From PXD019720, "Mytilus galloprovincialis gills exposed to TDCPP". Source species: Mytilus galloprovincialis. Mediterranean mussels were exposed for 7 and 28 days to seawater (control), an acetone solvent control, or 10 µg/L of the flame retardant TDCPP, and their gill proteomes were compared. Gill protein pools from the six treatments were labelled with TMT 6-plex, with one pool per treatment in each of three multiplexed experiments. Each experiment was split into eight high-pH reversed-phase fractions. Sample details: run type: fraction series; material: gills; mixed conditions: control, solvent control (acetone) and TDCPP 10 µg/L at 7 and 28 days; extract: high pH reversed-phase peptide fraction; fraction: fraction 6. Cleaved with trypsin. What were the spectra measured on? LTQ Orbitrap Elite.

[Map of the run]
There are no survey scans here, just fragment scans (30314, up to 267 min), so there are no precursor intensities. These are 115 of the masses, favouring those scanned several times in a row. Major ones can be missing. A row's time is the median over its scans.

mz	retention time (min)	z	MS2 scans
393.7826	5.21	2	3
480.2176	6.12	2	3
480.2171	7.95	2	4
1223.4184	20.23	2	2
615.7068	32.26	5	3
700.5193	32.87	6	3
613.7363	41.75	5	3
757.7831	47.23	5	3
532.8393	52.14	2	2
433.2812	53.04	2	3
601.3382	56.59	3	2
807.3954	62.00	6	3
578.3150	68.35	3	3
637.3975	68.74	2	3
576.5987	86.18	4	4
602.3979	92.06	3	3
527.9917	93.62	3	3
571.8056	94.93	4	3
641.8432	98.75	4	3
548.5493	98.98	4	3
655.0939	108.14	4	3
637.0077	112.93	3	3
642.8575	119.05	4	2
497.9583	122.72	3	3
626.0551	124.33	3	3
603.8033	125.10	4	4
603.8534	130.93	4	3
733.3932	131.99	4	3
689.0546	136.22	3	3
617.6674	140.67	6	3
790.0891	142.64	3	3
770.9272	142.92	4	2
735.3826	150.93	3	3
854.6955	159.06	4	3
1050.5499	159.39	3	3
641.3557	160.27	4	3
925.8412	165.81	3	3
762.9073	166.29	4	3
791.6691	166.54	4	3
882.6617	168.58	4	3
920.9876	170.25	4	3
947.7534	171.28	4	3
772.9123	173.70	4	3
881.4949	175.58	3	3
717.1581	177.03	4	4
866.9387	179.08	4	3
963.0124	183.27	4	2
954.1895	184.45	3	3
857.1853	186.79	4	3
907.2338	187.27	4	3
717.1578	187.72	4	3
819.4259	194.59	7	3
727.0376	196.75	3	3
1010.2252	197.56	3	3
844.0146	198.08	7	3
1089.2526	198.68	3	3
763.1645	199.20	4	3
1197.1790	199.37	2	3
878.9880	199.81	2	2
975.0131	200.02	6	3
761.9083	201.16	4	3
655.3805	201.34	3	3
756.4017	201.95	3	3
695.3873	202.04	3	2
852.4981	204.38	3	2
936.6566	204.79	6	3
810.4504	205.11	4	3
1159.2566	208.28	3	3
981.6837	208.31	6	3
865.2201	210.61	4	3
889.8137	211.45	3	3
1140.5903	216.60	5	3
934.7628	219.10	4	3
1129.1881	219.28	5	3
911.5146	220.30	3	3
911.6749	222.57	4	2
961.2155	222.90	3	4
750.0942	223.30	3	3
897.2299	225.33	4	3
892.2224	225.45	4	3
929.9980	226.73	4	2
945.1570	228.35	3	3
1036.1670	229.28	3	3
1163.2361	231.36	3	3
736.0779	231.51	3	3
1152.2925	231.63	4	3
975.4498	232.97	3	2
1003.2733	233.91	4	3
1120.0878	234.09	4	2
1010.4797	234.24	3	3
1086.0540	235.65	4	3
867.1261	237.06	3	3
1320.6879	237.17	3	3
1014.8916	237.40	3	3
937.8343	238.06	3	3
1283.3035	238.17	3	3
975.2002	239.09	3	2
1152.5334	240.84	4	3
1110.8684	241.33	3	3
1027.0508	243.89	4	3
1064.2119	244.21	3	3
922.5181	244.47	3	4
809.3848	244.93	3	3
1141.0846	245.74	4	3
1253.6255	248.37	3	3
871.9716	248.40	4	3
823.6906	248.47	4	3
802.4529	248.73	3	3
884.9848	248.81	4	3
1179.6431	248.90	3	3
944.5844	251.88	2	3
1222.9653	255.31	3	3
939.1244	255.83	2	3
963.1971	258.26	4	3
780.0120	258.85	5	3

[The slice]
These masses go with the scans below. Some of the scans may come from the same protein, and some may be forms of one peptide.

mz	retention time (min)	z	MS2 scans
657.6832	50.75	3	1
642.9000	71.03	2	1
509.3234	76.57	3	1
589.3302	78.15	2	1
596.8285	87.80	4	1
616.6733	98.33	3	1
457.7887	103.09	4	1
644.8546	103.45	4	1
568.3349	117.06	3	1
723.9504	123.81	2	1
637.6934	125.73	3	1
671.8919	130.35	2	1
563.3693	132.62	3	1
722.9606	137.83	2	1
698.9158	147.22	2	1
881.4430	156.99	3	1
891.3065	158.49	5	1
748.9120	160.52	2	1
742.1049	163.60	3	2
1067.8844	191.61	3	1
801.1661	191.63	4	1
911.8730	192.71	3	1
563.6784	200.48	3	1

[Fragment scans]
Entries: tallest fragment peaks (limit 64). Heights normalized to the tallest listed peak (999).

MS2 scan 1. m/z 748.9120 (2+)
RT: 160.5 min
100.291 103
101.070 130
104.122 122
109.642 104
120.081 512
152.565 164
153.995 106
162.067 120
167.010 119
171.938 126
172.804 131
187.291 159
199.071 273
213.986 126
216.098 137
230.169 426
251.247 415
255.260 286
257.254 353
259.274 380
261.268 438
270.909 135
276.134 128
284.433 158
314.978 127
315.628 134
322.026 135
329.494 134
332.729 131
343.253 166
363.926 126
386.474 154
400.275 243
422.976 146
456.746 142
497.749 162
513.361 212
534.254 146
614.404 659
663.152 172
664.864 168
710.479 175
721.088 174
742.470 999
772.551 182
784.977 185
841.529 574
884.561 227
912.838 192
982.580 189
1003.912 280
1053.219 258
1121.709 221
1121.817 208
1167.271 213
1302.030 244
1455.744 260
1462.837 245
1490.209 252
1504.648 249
Fragment assignments:
m/z 742.470: b5
m/z 614.404: b4
m/z 841.529: b6
m/z 120.081: imm F
m/z 230.169: intact tag
m/z 400.275: b2
m/z 513.361: b3
m/z 343.253: b1
m/z 216.098: y2-H2O
m/z 101.070: imm Q
Assignment: (tmt)-LGLTQVSSTFQS (firm)
Protein: EF-hand domain-containing protein (MGAL_10B030447, A0A8B6F888)

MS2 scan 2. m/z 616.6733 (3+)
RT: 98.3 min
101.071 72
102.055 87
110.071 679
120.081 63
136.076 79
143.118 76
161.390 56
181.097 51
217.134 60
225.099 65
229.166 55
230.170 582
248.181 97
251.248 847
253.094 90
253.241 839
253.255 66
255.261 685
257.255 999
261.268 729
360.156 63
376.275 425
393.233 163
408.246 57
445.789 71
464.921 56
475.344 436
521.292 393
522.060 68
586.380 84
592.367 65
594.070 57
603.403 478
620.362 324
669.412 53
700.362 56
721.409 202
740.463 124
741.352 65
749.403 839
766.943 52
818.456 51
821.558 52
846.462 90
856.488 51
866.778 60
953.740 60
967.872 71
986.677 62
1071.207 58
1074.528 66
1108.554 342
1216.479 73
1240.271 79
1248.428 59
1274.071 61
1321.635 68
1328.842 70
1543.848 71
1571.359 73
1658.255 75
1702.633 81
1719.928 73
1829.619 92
Fragment assignments:
m/z 749.403: b4
m/z 110.071: imm H
m/z 230.170: intact tag
m/z 603.403: y3
m/z 475.344: y2
m/z 376.275: y1
m/z 521.292: b2
m/z 1108.554: b7
m/z 620.362: b3
m/z 721.409: a4
m/z 393.233: b1
m/z 740.463: y4
m/z 846.462: b5
m/z 102.055: imm E
m/z 586.380: y3-NH3
m/z 136.076: imm Y
m/z 101.071: imm Q
m/z 592.367: a3
m/z 360.156: int(PFD)
m/z 120.081: imm F
m/z 818.456: a5
Assignment: (tmt)-YQVEPFDHQVK(tmt) (firm)
Protein: Multifunctional fusion protein (MGAL_10B087432, A0A8B6HF71)

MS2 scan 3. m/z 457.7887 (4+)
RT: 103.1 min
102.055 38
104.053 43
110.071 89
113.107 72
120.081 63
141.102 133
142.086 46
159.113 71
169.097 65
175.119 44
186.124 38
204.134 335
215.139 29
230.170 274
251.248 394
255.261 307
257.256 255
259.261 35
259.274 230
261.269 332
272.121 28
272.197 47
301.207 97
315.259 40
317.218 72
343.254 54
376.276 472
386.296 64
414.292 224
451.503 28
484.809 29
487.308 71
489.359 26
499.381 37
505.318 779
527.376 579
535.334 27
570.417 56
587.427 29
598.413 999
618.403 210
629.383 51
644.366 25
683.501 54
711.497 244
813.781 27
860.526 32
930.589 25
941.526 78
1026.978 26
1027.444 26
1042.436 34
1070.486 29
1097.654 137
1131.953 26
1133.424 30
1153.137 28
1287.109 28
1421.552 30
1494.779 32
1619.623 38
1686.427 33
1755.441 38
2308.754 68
Fragment assignments:
m/z 505.318: y2
m/z 376.276: y1
m/z 230.170: intact tag
m/z 618.403: y3
m/z 1097.654: b5
m/z 110.071: imm H
m/z 487.308: y6^2+
m/z 104.053: imm M
m/z 102.055: imm E
m/z 860.526: y5
m/z 484.809: b4^2+
m/z 587.427: b1
Assignment: (tmt)-K(tmt)HMIEILEK(tmt) (firm)
Protein: EF-hand domain-containing protein (MGAL_10B030447, A0A8B6F888)

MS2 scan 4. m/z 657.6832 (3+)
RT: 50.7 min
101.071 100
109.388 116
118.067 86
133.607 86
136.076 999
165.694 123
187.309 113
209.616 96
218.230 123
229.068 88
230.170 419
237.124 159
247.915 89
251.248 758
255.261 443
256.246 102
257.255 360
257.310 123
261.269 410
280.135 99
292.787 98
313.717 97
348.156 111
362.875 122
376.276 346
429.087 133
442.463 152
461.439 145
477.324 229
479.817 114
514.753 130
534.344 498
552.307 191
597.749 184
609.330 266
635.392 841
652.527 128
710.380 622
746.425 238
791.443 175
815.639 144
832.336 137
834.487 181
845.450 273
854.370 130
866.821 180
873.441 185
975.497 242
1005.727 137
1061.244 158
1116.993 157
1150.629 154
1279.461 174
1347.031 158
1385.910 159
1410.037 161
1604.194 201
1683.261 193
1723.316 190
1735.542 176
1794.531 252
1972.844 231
Fragment assignments:
m/z 136.076: imm Y
m/z 635.392: y4
m/z 710.380: b5
m/z 534.344: y3
m/z 230.170: intact tag
m/z 376.276: y1
m/z 845.450: a6
m/z 609.330: b4
m/z 746.425: y5-NH3
m/z 477.324: y2
m/z 552.307: b3
m/z 873.441: b6
m/z 834.487: y6
m/z 101.071: imm Q
Assignment: (tmt)-HGQGTYTYAQTGTK(tmt) (firm)
Protein: Radial spoke head 1 homolog (MGAL_10B001811, A0A8B6D4J4)

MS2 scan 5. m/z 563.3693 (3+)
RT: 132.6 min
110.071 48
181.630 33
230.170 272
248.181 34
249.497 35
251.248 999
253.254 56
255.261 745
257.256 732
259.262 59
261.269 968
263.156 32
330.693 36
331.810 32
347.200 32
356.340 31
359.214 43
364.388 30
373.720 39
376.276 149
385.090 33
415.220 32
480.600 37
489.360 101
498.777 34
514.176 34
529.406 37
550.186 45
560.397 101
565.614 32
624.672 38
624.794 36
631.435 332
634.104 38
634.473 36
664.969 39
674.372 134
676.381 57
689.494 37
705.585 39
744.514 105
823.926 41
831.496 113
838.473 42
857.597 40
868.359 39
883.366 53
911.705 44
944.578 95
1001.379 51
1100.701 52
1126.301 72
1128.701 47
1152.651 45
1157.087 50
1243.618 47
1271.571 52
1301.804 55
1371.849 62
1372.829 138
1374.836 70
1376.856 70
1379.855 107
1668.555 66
Fragment assignments:
m/z 631.435: y4
m/z 230.170: intact tag
m/z 376.276: y1
m/z 831.496: b3
m/z 744.514: y5
m/z 489.360: y2
m/z 560.397: y3
m/z 944.578: b4
m/z 1100.701: a6
m/z 1128.701: b6
m/z 359.214: b1
m/z 857.597: y6
Assignment: (tmt)-EK(tmt)DILAALK(tmt) (firm)
Protein: STE20-like kinase (MGAL_10B065022, A0A8B6CCH4)

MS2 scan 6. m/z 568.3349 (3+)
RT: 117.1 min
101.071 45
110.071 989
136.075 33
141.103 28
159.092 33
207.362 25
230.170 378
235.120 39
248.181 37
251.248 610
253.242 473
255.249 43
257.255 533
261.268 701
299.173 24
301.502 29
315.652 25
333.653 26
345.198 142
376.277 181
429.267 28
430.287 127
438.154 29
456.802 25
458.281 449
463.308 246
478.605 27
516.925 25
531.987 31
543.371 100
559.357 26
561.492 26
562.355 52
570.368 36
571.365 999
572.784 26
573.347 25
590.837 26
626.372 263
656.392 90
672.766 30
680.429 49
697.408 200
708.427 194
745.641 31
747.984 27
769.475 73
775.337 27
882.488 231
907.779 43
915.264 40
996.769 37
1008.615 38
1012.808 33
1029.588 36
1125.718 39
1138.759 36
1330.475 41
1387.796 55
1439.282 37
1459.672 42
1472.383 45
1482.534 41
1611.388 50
Fragment assignments:
m/z 571.365: b3
m/z 110.071: imm H
m/z 458.281: b2
m/z 230.170: intact tag
m/z 626.372: y3
m/z 463.308: y2
m/z 882.488: y6
m/z 697.408: y4
m/z 708.427: b4
m/z 376.277: y1
m/z 345.198: b1
m/z 430.287: a2
m/z 543.371: a3
m/z 680.429: a4
m/z 101.071: imm Q
m/z 136.075: imm Y
m/z 299.173: int(LGQ)
Assignment: (tmt)-DLIHLGQAYSK(tmt) (firm)
Protein: Uncharacterized protein (MGAL_10B026829, A0A8B6HMS4)

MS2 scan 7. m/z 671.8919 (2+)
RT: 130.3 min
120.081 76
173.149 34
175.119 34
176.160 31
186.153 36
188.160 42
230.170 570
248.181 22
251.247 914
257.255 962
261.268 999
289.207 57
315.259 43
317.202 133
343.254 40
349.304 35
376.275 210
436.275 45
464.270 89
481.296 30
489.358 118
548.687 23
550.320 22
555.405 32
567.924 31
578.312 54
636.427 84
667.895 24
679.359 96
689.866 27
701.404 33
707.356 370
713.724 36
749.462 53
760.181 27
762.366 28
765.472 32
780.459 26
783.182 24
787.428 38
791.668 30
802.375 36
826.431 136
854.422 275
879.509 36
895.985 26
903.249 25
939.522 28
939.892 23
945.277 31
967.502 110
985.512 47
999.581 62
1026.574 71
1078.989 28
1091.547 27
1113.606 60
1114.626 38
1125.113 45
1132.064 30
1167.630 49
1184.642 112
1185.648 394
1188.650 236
Fragment assignments:
m/z 230.170: intact tag
m/z 707.356: b4
m/z 854.422: b5
m/z 376.275: y1
m/z 826.431: a5
m/z 317.202: b1
m/z 489.358: y2
m/z 967.502: b6
m/z 679.359: a4
m/z 464.270: b2
m/z 636.427: y3
m/z 120.081: imm F
m/z 1026.574: y6
m/z 289.207: a1
m/z 578.312: b3
m/z 436.275: a2
m/z 879.509: y5
m/z 765.472: y4
m/z 550.320: a3
Assignment: (tmt)-SFNEFIK(tmt) (firm)
Protein: STE20-like kinase (MGAL_10B065022, A0A8B6CCH4)

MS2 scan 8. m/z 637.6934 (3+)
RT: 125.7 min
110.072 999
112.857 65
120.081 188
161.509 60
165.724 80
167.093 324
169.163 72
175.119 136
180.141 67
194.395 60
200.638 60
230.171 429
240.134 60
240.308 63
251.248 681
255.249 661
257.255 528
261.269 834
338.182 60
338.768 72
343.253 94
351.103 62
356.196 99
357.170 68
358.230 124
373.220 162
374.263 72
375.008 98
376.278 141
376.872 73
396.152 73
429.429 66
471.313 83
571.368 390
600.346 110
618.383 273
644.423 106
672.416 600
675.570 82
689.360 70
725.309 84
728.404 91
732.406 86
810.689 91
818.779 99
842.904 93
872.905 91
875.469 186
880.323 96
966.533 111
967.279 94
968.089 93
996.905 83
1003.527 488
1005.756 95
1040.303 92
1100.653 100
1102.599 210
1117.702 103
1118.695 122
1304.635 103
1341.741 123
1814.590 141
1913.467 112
Fragment assignments:
m/z 110.072: imm H
m/z 672.416: b4
m/z 1003.527: y8
m/z 230.171: intact tag
m/z 571.368: b3
m/z 1102.599: y9
m/z 120.081: imm F
m/z 875.469: y7
m/z 373.220: y3
m/z 175.119: y1
m/z 600.346: y5
m/z 356.196: y3-NH3
m/z 343.253: b1
m/z 728.404: y6
m/z 338.182: int(THV)
Assignment: (tmt)-ILDTHVQFQNIPTR (firm)
Protein: Sulfotransferase domain-containing protein (MGAL_10B054533, A0A8B6GPR0)

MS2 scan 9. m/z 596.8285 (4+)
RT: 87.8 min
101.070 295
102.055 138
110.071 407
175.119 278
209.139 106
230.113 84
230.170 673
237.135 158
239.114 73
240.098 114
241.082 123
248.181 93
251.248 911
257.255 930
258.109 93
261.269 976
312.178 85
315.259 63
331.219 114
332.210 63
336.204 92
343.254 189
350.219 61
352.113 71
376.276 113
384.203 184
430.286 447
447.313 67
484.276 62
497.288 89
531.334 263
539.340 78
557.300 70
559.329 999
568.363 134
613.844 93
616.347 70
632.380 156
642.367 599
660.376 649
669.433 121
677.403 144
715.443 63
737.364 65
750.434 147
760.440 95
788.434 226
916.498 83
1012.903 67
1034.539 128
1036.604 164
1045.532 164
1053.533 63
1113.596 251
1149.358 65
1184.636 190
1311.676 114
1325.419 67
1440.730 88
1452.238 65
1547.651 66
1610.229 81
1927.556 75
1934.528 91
Fragment assignments:
m/z 559.329: b3
m/z 230.170: intact tag
m/z 660.376: b4
m/z 642.367: b4-H2O
m/z 430.286: b2
m/z 110.071: imm H
m/z 101.070: imm Q
m/z 175.119: y1
m/z 531.334: a3
m/z 1113.596: y7
m/z 788.434: b5
m/z 343.254: b1
m/z 1045.532: b7
m/z 632.380: a4
m/z 102.055: imm E
m/z 669.433: y3
m/z 760.440: a5
m/z 613.844: y8^2+
m/z 312.178: y2
m/z 916.498: b6
m/z 557.300: y7^2+
m/z 315.259: a1
m/z 484.276: int(QELL)
Assignment: (tmt)-LSETQQELLNSQDK(tmt)HR (firm)
Protein: Golgin subfamily B member 1 (MGAL_10B045670, A0A8B6HSS0)

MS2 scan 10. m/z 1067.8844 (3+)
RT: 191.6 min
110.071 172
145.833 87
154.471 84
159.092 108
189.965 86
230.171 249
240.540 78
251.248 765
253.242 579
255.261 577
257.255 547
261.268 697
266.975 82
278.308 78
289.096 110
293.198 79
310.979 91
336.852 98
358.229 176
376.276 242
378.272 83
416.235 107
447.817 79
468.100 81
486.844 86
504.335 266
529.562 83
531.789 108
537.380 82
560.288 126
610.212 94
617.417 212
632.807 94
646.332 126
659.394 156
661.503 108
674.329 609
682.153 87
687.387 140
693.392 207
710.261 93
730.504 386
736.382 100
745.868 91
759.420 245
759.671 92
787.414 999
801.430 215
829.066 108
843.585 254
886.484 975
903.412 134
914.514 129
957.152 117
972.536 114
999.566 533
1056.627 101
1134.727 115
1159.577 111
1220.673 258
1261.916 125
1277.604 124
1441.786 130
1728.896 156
Fragment assignments:
m/z 787.414: b6
m/z 886.484: b7
m/z 674.329: b5
m/z 999.566: b8
m/z 730.504: y4
m/z 504.335: y2
m/z 843.585: y5
m/z 230.171: intact tag
m/z 759.420: a6
m/z 376.276: y1
m/z 617.417: y3
m/z 110.071: imm H
m/z 1728.896: y13
m/z 646.332: a5
m/z 560.288: b4
m/z 159.092: imm W
m/z 416.235: b2
Assignment: (tmt)-DAGSNLVIC(cam)QWGFDDEANHLLLQK(tmt) (firm)
Protein: T-complex protein 1 subunit epsilon (MGAL_10B076912, A0A8B6BGH3)

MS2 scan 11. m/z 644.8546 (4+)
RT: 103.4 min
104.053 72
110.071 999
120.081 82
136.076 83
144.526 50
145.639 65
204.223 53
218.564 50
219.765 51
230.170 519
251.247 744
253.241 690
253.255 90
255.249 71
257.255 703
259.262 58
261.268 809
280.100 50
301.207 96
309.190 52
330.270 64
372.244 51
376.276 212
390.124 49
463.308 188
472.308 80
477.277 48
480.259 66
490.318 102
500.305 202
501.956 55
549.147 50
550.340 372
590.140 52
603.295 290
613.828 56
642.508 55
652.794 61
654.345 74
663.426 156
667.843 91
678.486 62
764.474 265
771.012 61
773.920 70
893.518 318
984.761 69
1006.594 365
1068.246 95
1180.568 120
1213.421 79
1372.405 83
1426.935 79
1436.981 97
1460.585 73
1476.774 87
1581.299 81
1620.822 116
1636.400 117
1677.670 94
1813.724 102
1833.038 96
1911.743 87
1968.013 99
Fragment assignments:
m/z 110.071: imm H
m/z 230.170: intact tag
m/z 550.340: y3
m/z 1006.594: y7
m/z 893.518: y6
m/z 603.295: b4
m/z 764.474: y5
m/z 376.276: y1
m/z 463.308: y2
m/z 663.426: y4
m/z 667.843: b8^2+
m/z 104.053: imm M
Assignment: (tmt)-GSNDMK(tmt)DQHVIETLSSK(tmt) (firm)
Protein: T-complex protein 1 subunit epsilon (MGAL_10B076912, A0A8B6BGH3)

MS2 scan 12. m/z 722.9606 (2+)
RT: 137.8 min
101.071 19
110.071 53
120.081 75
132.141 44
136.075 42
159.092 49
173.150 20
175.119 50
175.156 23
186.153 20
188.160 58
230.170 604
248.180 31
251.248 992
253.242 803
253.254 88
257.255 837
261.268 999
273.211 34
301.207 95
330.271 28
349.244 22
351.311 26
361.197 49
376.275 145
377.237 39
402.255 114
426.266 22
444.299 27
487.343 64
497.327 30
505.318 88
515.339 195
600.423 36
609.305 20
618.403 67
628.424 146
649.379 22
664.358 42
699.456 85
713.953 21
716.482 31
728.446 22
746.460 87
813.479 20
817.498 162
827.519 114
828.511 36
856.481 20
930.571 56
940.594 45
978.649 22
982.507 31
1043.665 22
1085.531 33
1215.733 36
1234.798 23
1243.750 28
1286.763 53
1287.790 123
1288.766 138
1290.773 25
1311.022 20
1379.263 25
Fragment assignments:
m/z 230.170: intact tag
m/z 515.339: b3
m/z 817.498: y5
m/z 628.424: b4
m/z 376.275: y1
m/z 827.519: b6
m/z 402.255: b2
m/z 301.207: b1
m/z 505.318: y2
m/z 746.460: y4
m/z 699.456: b5
m/z 618.403: y3
m/z 487.343: a3
m/z 940.594: b7
m/z 273.211: a1
m/z 497.327: b3-H2O
m/z 1043.665: y7
m/z 728.446: y4-H2O
m/z 713.953: precursor-H2O^2+
m/z 101.071: imm Q
Assignment: (tmt)-ATLLAQIEK(tmt) (firm)
Protein: Uncharacterized protein (MGAL_10B026829, A0A8B6HMS4)

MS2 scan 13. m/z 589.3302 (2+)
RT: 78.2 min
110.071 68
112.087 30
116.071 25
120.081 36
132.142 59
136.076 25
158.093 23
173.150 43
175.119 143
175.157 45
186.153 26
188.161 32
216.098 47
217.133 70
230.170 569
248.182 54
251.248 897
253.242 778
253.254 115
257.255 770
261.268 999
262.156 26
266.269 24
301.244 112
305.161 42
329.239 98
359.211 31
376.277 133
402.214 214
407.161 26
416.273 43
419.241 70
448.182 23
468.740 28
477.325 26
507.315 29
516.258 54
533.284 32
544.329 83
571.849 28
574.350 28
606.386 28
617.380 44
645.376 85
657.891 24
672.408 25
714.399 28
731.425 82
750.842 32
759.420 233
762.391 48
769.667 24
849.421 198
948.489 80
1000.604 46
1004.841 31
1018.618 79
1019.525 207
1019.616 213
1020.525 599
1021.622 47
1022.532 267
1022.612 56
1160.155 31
Fragment assignments:
m/z 230.170: intact tag
m/z 759.420: b5
m/z 402.214: y3-NH3
m/z 849.421: y7
m/z 175.119: y1
m/z 301.244: a1
m/z 329.239: b1
m/z 645.376: b4
m/z 544.329: b3
m/z 731.425: a5
m/z 419.241: y3
m/z 516.258: y4-NH3
m/z 762.391: y6
m/z 617.380: a4
m/z 416.273: b2
m/z 305.161: y2-NH3
m/z 120.081: imm F
m/z 533.284: y4
m/z 112.087: imm R-NH3
m/z 158.093: y1-NH3
Assignment: (tmt)-VSQTNPFR (firm)
Protein: Leucine zipper transcription factor-like protein 1 (MGAL_10B078269, A0A8B6EUH6)

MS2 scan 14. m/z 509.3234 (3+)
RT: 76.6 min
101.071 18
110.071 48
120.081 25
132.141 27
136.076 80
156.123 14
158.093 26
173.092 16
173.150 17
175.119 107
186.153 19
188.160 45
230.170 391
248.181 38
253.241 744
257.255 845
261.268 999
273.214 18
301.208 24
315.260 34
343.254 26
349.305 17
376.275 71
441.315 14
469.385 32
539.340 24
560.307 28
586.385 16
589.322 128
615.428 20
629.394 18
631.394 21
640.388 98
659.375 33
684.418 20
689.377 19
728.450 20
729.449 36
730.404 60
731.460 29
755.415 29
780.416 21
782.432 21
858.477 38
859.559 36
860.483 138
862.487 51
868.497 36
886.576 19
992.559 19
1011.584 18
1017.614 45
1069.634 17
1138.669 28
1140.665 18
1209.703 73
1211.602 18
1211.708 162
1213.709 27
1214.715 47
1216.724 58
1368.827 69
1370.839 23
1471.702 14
Fragment assignments:
m/z 230.170: intact tag
m/z 640.388: y3
m/z 136.076: imm Y
m/z 376.275: y1
m/z 868.497: y5
m/z 755.415: y4
m/z 301.208: b1
m/z 539.340: y2
m/z 886.576: b4
m/z 273.214: a1
Assignment: (tmt)-AK(tmt)LDTYK(tmt) (good)
Protein: UspA domain-containing protein (MGAL_10B060754, A0A8B6BJ46)

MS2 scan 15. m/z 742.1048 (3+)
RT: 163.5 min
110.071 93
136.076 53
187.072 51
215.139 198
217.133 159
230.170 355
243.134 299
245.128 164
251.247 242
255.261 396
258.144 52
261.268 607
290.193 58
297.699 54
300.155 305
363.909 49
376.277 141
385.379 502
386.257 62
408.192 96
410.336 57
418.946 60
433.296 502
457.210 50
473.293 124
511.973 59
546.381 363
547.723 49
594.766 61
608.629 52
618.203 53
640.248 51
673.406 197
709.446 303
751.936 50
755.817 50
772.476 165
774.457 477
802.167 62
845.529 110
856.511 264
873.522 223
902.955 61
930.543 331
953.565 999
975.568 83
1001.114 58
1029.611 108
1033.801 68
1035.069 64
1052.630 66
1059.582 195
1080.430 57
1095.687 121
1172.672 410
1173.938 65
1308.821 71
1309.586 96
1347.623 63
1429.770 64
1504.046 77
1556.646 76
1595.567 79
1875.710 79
Fragment assignments:
m/z 953.565: y6
m/z 433.296: y2
m/z 1172.672: b9
m/z 546.381: y3
m/z 230.170: intact tag
m/z 300.155: b3
m/z 709.446: y4
m/z 243.134: b2
m/z 856.511: y5
m/z 215.139: a2
m/z 673.406: int(SLK(tmt)D)
m/z 376.277: y1
m/z 408.192: int(PFY)
m/z 1052.630: y7
m/z 136.076: imm Y
m/z 258.144: int(GVT)
Assignment: IEGVTSLK(tmt)DVPFYLGK(tmt) (firm)
Protein: Large ribosomal subunit protein eL33 (MGAL_10B075712, A0A8B6D618)

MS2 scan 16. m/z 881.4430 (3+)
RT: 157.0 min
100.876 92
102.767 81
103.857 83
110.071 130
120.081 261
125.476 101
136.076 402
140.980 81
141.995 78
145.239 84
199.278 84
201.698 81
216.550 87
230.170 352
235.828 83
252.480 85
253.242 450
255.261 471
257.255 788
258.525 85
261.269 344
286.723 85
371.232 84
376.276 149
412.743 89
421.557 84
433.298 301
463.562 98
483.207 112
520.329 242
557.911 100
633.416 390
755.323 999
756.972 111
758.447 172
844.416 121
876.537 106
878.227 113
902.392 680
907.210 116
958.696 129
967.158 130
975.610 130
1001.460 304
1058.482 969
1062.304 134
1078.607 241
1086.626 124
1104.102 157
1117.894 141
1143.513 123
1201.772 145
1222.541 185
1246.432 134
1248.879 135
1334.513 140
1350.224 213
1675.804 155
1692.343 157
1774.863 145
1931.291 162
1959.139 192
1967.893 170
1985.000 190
Fragment assignments: -
Assignment: not identified

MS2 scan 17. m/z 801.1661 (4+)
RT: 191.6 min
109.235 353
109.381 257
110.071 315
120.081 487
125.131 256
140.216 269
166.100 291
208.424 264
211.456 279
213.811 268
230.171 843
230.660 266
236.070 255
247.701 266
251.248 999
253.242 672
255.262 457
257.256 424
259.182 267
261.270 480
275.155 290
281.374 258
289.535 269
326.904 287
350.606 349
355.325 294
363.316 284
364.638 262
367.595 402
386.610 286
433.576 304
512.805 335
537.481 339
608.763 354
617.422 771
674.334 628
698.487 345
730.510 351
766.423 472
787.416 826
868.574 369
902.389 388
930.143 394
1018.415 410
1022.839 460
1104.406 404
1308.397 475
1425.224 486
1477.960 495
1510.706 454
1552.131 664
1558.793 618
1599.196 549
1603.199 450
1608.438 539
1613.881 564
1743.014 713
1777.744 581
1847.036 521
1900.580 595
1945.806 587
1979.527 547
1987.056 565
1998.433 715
The same neutral mass as scan 10, in a different charge state and at about the same time. Recurring here: that scan's b5, b6, y3 and y4.
Fragment assignments:
m/z 230.171: intact tag
m/z 787.416: b6
m/z 617.422: y3
m/z 674.334: b5
m/z 120.081: imm F
m/z 730.510: y4
m/z 110.071: imm H
Assignment: (tmt)-DAGSNLVIC(cam)QWGFDDEANHLLLQK(tmt) (tentative)
Protein: T-complex protein 1 subunit epsilon (MGAL_10B076912, A0A8B6BGH3), if the peptide is right

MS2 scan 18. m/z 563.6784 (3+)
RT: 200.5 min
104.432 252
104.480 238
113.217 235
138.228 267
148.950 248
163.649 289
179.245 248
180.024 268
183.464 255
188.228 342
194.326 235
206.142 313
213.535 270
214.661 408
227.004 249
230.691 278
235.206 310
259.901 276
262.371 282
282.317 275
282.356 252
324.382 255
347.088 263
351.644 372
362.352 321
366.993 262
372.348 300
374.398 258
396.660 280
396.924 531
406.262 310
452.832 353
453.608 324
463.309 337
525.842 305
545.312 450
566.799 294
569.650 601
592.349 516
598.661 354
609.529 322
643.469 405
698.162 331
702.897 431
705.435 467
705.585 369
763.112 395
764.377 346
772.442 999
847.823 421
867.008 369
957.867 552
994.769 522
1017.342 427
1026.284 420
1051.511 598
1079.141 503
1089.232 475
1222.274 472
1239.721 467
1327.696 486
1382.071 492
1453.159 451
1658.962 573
Fragment assignments:
m/z 772.442: b5
m/z 592.349: y3
m/z 705.435: y4
m/z 545.312: b3
m/z 463.309: y2
Assignment: (tmt)-SDILNLVLESK(tmt) (good)
Protein: STE20-like kinase (MGAL_10B065022, A0A8B6CCH4)

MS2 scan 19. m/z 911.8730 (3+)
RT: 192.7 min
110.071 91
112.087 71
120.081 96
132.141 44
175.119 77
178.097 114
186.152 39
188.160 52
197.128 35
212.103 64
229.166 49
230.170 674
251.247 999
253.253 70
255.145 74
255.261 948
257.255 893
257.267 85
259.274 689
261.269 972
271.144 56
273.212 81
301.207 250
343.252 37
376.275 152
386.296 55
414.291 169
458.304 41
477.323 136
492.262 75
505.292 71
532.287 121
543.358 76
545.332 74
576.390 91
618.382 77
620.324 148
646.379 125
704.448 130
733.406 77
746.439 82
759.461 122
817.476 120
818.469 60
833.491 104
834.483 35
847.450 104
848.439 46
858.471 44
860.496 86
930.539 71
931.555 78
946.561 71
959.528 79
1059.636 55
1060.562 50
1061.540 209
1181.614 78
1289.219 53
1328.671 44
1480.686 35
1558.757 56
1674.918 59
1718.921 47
Fragment assignments:
m/z 230.170: intact tag
m/z 301.207: b1
m/z 414.291: b2
m/z 376.275: y1
m/z 477.323: y2
m/z 704.448: y4
m/z 646.379: b4
m/z 759.461: b5
m/z 833.491: y5
m/z 576.390: y3
m/z 273.212: a1
m/z 931.555: b7
m/z 618.382: a4
m/z 545.332: b3
m/z 386.296: a2
Assignment: (tmt)-AIMTLTAEK(tmt)EQLLEQVTK(tmt) (firm)
Protein: Golgin subfamily B member 1 (MGAL_10B045670, A0A8B6HSS0)

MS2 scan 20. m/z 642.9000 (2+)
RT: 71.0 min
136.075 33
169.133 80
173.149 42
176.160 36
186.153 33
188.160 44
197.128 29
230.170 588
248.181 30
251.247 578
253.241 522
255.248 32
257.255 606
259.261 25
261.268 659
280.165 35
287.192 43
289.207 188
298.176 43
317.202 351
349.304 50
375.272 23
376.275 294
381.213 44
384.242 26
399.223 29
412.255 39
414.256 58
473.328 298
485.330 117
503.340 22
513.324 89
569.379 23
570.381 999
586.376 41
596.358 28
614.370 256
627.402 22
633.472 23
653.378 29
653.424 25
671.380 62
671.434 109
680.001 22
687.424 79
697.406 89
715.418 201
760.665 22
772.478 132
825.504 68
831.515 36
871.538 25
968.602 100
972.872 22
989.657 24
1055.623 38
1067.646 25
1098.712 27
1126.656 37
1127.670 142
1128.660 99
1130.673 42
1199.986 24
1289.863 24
Fragment assignments:
m/z 570.381: y3
m/z 230.170: intact tag
m/z 317.202: b1
m/z 473.328: y2
m/z 376.275: y1
m/z 614.370: b4
m/z 715.418: b5
m/z 289.207: a1
m/z 772.478: y5
m/z 485.330: a3
m/z 671.434: y4
m/z 968.602: y7
m/z 697.406: b5-H2O
m/z 513.324: b3
m/z 169.133: int(PV-CO)
m/z 687.424: a5
m/z 414.256: b2
m/z 298.176: int(PVT)
m/z 586.376: a4
m/z 280.165: int(PVT-H2O)
m/z 197.128: int(PV)
m/z 399.223: int(PVTT)
m/z 596.358: b4-H2O
m/z 653.424: y4-H2O
m/z 871.538: y6
Assignment: (tmt)-SPVTTPPK(tmt) (firm)
Protein: STE20-like kinase (MGAL_10B065022, A0A8B6CCH4)

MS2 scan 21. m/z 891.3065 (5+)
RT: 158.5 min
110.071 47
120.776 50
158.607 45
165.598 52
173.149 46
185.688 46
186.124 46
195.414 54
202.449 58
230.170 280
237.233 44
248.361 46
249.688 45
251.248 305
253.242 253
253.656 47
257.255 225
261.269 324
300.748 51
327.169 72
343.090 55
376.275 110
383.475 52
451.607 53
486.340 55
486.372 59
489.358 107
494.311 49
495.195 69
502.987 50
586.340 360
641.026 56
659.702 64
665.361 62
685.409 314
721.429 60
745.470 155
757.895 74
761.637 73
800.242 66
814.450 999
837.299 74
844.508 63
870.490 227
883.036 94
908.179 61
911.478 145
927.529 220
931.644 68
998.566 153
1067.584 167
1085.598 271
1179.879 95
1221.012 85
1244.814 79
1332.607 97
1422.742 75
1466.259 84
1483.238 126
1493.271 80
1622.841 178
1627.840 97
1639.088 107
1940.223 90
Fragment assignments:
m/z 814.450: b5
m/z 586.340: b3
m/z 685.409: b4
m/z 230.170: intact tag
m/z 1085.598: b8
m/z 927.529: b6
m/z 1067.584: b8-H2O
m/z 745.470: y4
m/z 998.566: b7
m/z 376.275: y1
m/z 489.358: y2
m/z 110.071: imm H
Assignment: (tmt)-ELNVELASVQSQADK(tmt)LHQNNTTK(tmt)DELIQQLK(tmt) as its M+1 isotope (good)
Protein: Golgin subfamily B member 1 (MGAL_10B045670, A0A8B6HSS0)

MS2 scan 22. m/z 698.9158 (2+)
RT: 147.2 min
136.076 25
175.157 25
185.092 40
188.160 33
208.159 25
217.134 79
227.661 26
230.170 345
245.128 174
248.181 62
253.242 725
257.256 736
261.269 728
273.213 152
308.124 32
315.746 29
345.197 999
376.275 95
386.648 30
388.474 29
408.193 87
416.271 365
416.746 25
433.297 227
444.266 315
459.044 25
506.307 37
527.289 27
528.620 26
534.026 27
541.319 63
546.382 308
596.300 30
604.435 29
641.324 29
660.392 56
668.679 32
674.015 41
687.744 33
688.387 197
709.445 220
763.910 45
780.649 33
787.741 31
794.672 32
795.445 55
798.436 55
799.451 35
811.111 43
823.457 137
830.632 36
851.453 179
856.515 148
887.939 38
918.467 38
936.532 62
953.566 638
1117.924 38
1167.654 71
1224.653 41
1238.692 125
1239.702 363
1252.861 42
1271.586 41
Against scan 15, this peptide measures about 827.48 Da lighter. Recurring here: scan 15's y1, y2, y3, y4, y5 and y6. Moved by the same mass: scan 15's b9 to 345.197 (b1 here).
Fragment assignments:
m/z 345.197: b1
m/z 953.566: y6
m/z 416.271: a2
m/z 230.170: intact tag
m/z 444.266: b2
m/z 546.382: y3
m/z 433.297: y2
m/z 709.445: y4
m/z 688.387: b4
m/z 851.453: b5
m/z 245.128: int(PF)
m/z 856.515: y5
m/z 823.457: a5
m/z 376.275: y1
m/z 408.193: int(PFY)
m/z 217.134: int(PF-CO)
m/z 541.319: b3
m/z 936.532: y6-NH3
m/z 660.392: a4
m/z 136.076: imm Y
Assignment: (tmt)-DVPFYLGK(tmt) (firm)
Protein: Large ribosomal subunit protein eL33 (MGAL_10B075712, A0A8B6D618)

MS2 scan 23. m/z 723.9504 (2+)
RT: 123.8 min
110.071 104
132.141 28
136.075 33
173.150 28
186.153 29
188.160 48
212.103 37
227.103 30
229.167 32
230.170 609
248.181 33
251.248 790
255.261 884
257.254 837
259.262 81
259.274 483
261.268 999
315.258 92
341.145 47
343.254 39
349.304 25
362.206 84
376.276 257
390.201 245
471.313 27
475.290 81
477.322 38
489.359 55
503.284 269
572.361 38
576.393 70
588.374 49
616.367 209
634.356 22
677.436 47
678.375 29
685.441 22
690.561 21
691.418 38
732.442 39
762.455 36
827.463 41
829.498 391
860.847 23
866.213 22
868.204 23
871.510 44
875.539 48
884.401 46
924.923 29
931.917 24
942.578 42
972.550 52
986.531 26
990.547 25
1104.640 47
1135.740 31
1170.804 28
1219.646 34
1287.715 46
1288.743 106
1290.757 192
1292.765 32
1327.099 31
Fragment assignments:
m/z 230.170: intact tag
m/z 376.276: y1
m/z 315.258: a1
m/z 576.393: y3
m/z 972.550: b7
m/z 875.539: y6
m/z 1104.640: y8
m/z 871.510: b6
m/z 343.254: b1
m/z 691.418: y4
m/z 572.361: b3
m/z 762.455: y5
m/z 471.313: b2
m/z 685.441: b4
Assignment: (tmt)-IQTLADTVK(tmt) (good)
Protein: MIF4G domain-containing protein (MGAL_10B062484, A0A8B6BTR6)

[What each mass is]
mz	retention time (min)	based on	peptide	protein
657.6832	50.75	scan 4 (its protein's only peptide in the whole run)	(tmt)-HGQGTYTYAQTGTK(tmt)	Radial spoke head 1 homolog (A0A8B6D4J4) (rests on one peptide)
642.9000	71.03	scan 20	(tmt)-SPVTTPPK(tmt)	STE20-like kinase (A0A8B6CCH4)
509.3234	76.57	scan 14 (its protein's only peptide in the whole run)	(tmt)-AK(tmt)LDTYK(tmt)	UspA domain-containing protein (A0A8B6BJ46) (rests on one peptide)
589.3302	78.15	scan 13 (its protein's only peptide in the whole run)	(tmt)-VSQTNPFR	Leucine zipper transcription factor-like protein 1 (A0A8B6EUH6) (rests on one peptide)
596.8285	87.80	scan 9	(tmt)-LSETQQELLNSQDK(tmt)HR	Golgin subfamily B member 1 (A0A8B6HSS0)
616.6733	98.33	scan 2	(tmt)-YQVEPFDHQVK(tmt)	Multifunctional fusion protein (A0A8B6HF71)
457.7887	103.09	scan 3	(tmt)-K(tmt)HMIEILEK(tmt)	EF-hand domain-containing protein (A0A8B6F888)
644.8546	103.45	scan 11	(tmt)-GSNDMK(tmt)DQHVIETLSSK(tmt)	T-complex protein 1 subunit epsilon (A0A8B6BGH3)
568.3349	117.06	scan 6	(tmt)-DLIHLGQAYSK(tmt)	Uncharacterized protein (A0A8B6HMS4)
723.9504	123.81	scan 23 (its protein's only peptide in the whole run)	(tmt)-IQTLADTVK(tmt)	MIF4G domain-containing protein (A0A8B6BTR6) (rests on one peptide)
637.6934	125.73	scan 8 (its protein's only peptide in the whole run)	(tmt)-ILDTHVQFQNIPTR	Sulfotransferase domain-containing protein (A0A8B6GPR0) (rests on one peptide)
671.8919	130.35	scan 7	(tmt)-SFNEFIK(tmt)	STE20-like kinase (A0A8B6CCH4)
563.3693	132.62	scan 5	(tmt)-EK(tmt)DILAALK(tmt)	STE20-like kinase (A0A8B6CCH4)
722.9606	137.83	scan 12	(tmt)-ATLLAQIEK(tmt)	Uncharacterized protein (A0A8B6HMS4)
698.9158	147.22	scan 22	(tmt)-DVPFYLGK(tmt)	Large ribosomal subunit protein eL33 (A0A8B6D618)
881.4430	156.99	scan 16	not assigned	-
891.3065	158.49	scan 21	(tmt)-ELNVELASVQSQADK(tmt)LHQNNTTK(tmt)DELIQQLK(tmt) as its M+1 isotope	Golgin subfamily B member 1 (A0A8B6HSS0)
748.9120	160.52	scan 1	(tmt)-LGLTQVSSTFQS	EF-hand domain-containing protein (A0A8B6F888)
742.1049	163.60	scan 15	IEGVTSLK(tmt)DVPFYLGK(tmt)	Large ribosomal subunit protein eL33 (A0A8B6D618)
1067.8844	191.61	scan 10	(tmt)-DAGSNLVIC(cam)QWGFDDEANHLLLQK(tmt)	T-complex protein 1 subunit epsilon (A0A8B6BGH3)
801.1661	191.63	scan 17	(tmt)-DAGSNLVIC(cam)QWGFDDEANHLLLQK(tmt) (uncertain)	T-complex protein 1 subunit epsilon (A0A8B6BGH3), if the peptide is right
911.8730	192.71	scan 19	(tmt)-AIMTLTAEK(tmt)EQLLEQVTK(tmt)	Golgin subfamily B member 1 (A0A8B6HSS0)
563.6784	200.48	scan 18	(tmt)-SDILNLVLESK(tmt)	STE20-like kinase (A0A8B6CCH4)

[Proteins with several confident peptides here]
- Scans 1 and 3: 2 peptides of EF-hand domain-containing protein (MGAL_10B030447, A0A8B6F888). These scans cover residues 47-55 and 130-141 of its 141 residues.
- Scans 5, 7, 18 and 20: 4 peptides of STE20-like kinase (MGAL_10B065022, A0A8B6CCH4). These scans cover residues 61-69, 270-276, 305-315 and 473-480 of its 1271 residues.
- Scans 6 and 12: 2 peptides of Uncharacterized protein (MGAL_10B026829, A0A8B6HMS4). These scans cover residues 710-718 and 1091-1101 of its 1111 residues.
- Scans 9, 19 and 21: 3 peptides of Golgin subfamily B member 1 (MGAL_10B045670, A0A8B6HSS0). These scans cover residues 859-889, 1933-1948 and 2055-2072 of its 2281 residues.
- Scans 10 and 11: 2 peptides of T-complex protein 1 subunit epsilon (MGAL_10B076912, A0A8B6BGH3). These scans cover residues 294-317 and 497-513 of its 541 residues. Scan 17 may belong here too.
- Scans 15 and 22: 2 peptides of Large ribosomal subunit protein eL33 (MGAL_10B075712, A0A8B6D618). These scans cover residues 40-55 of its 121 residues.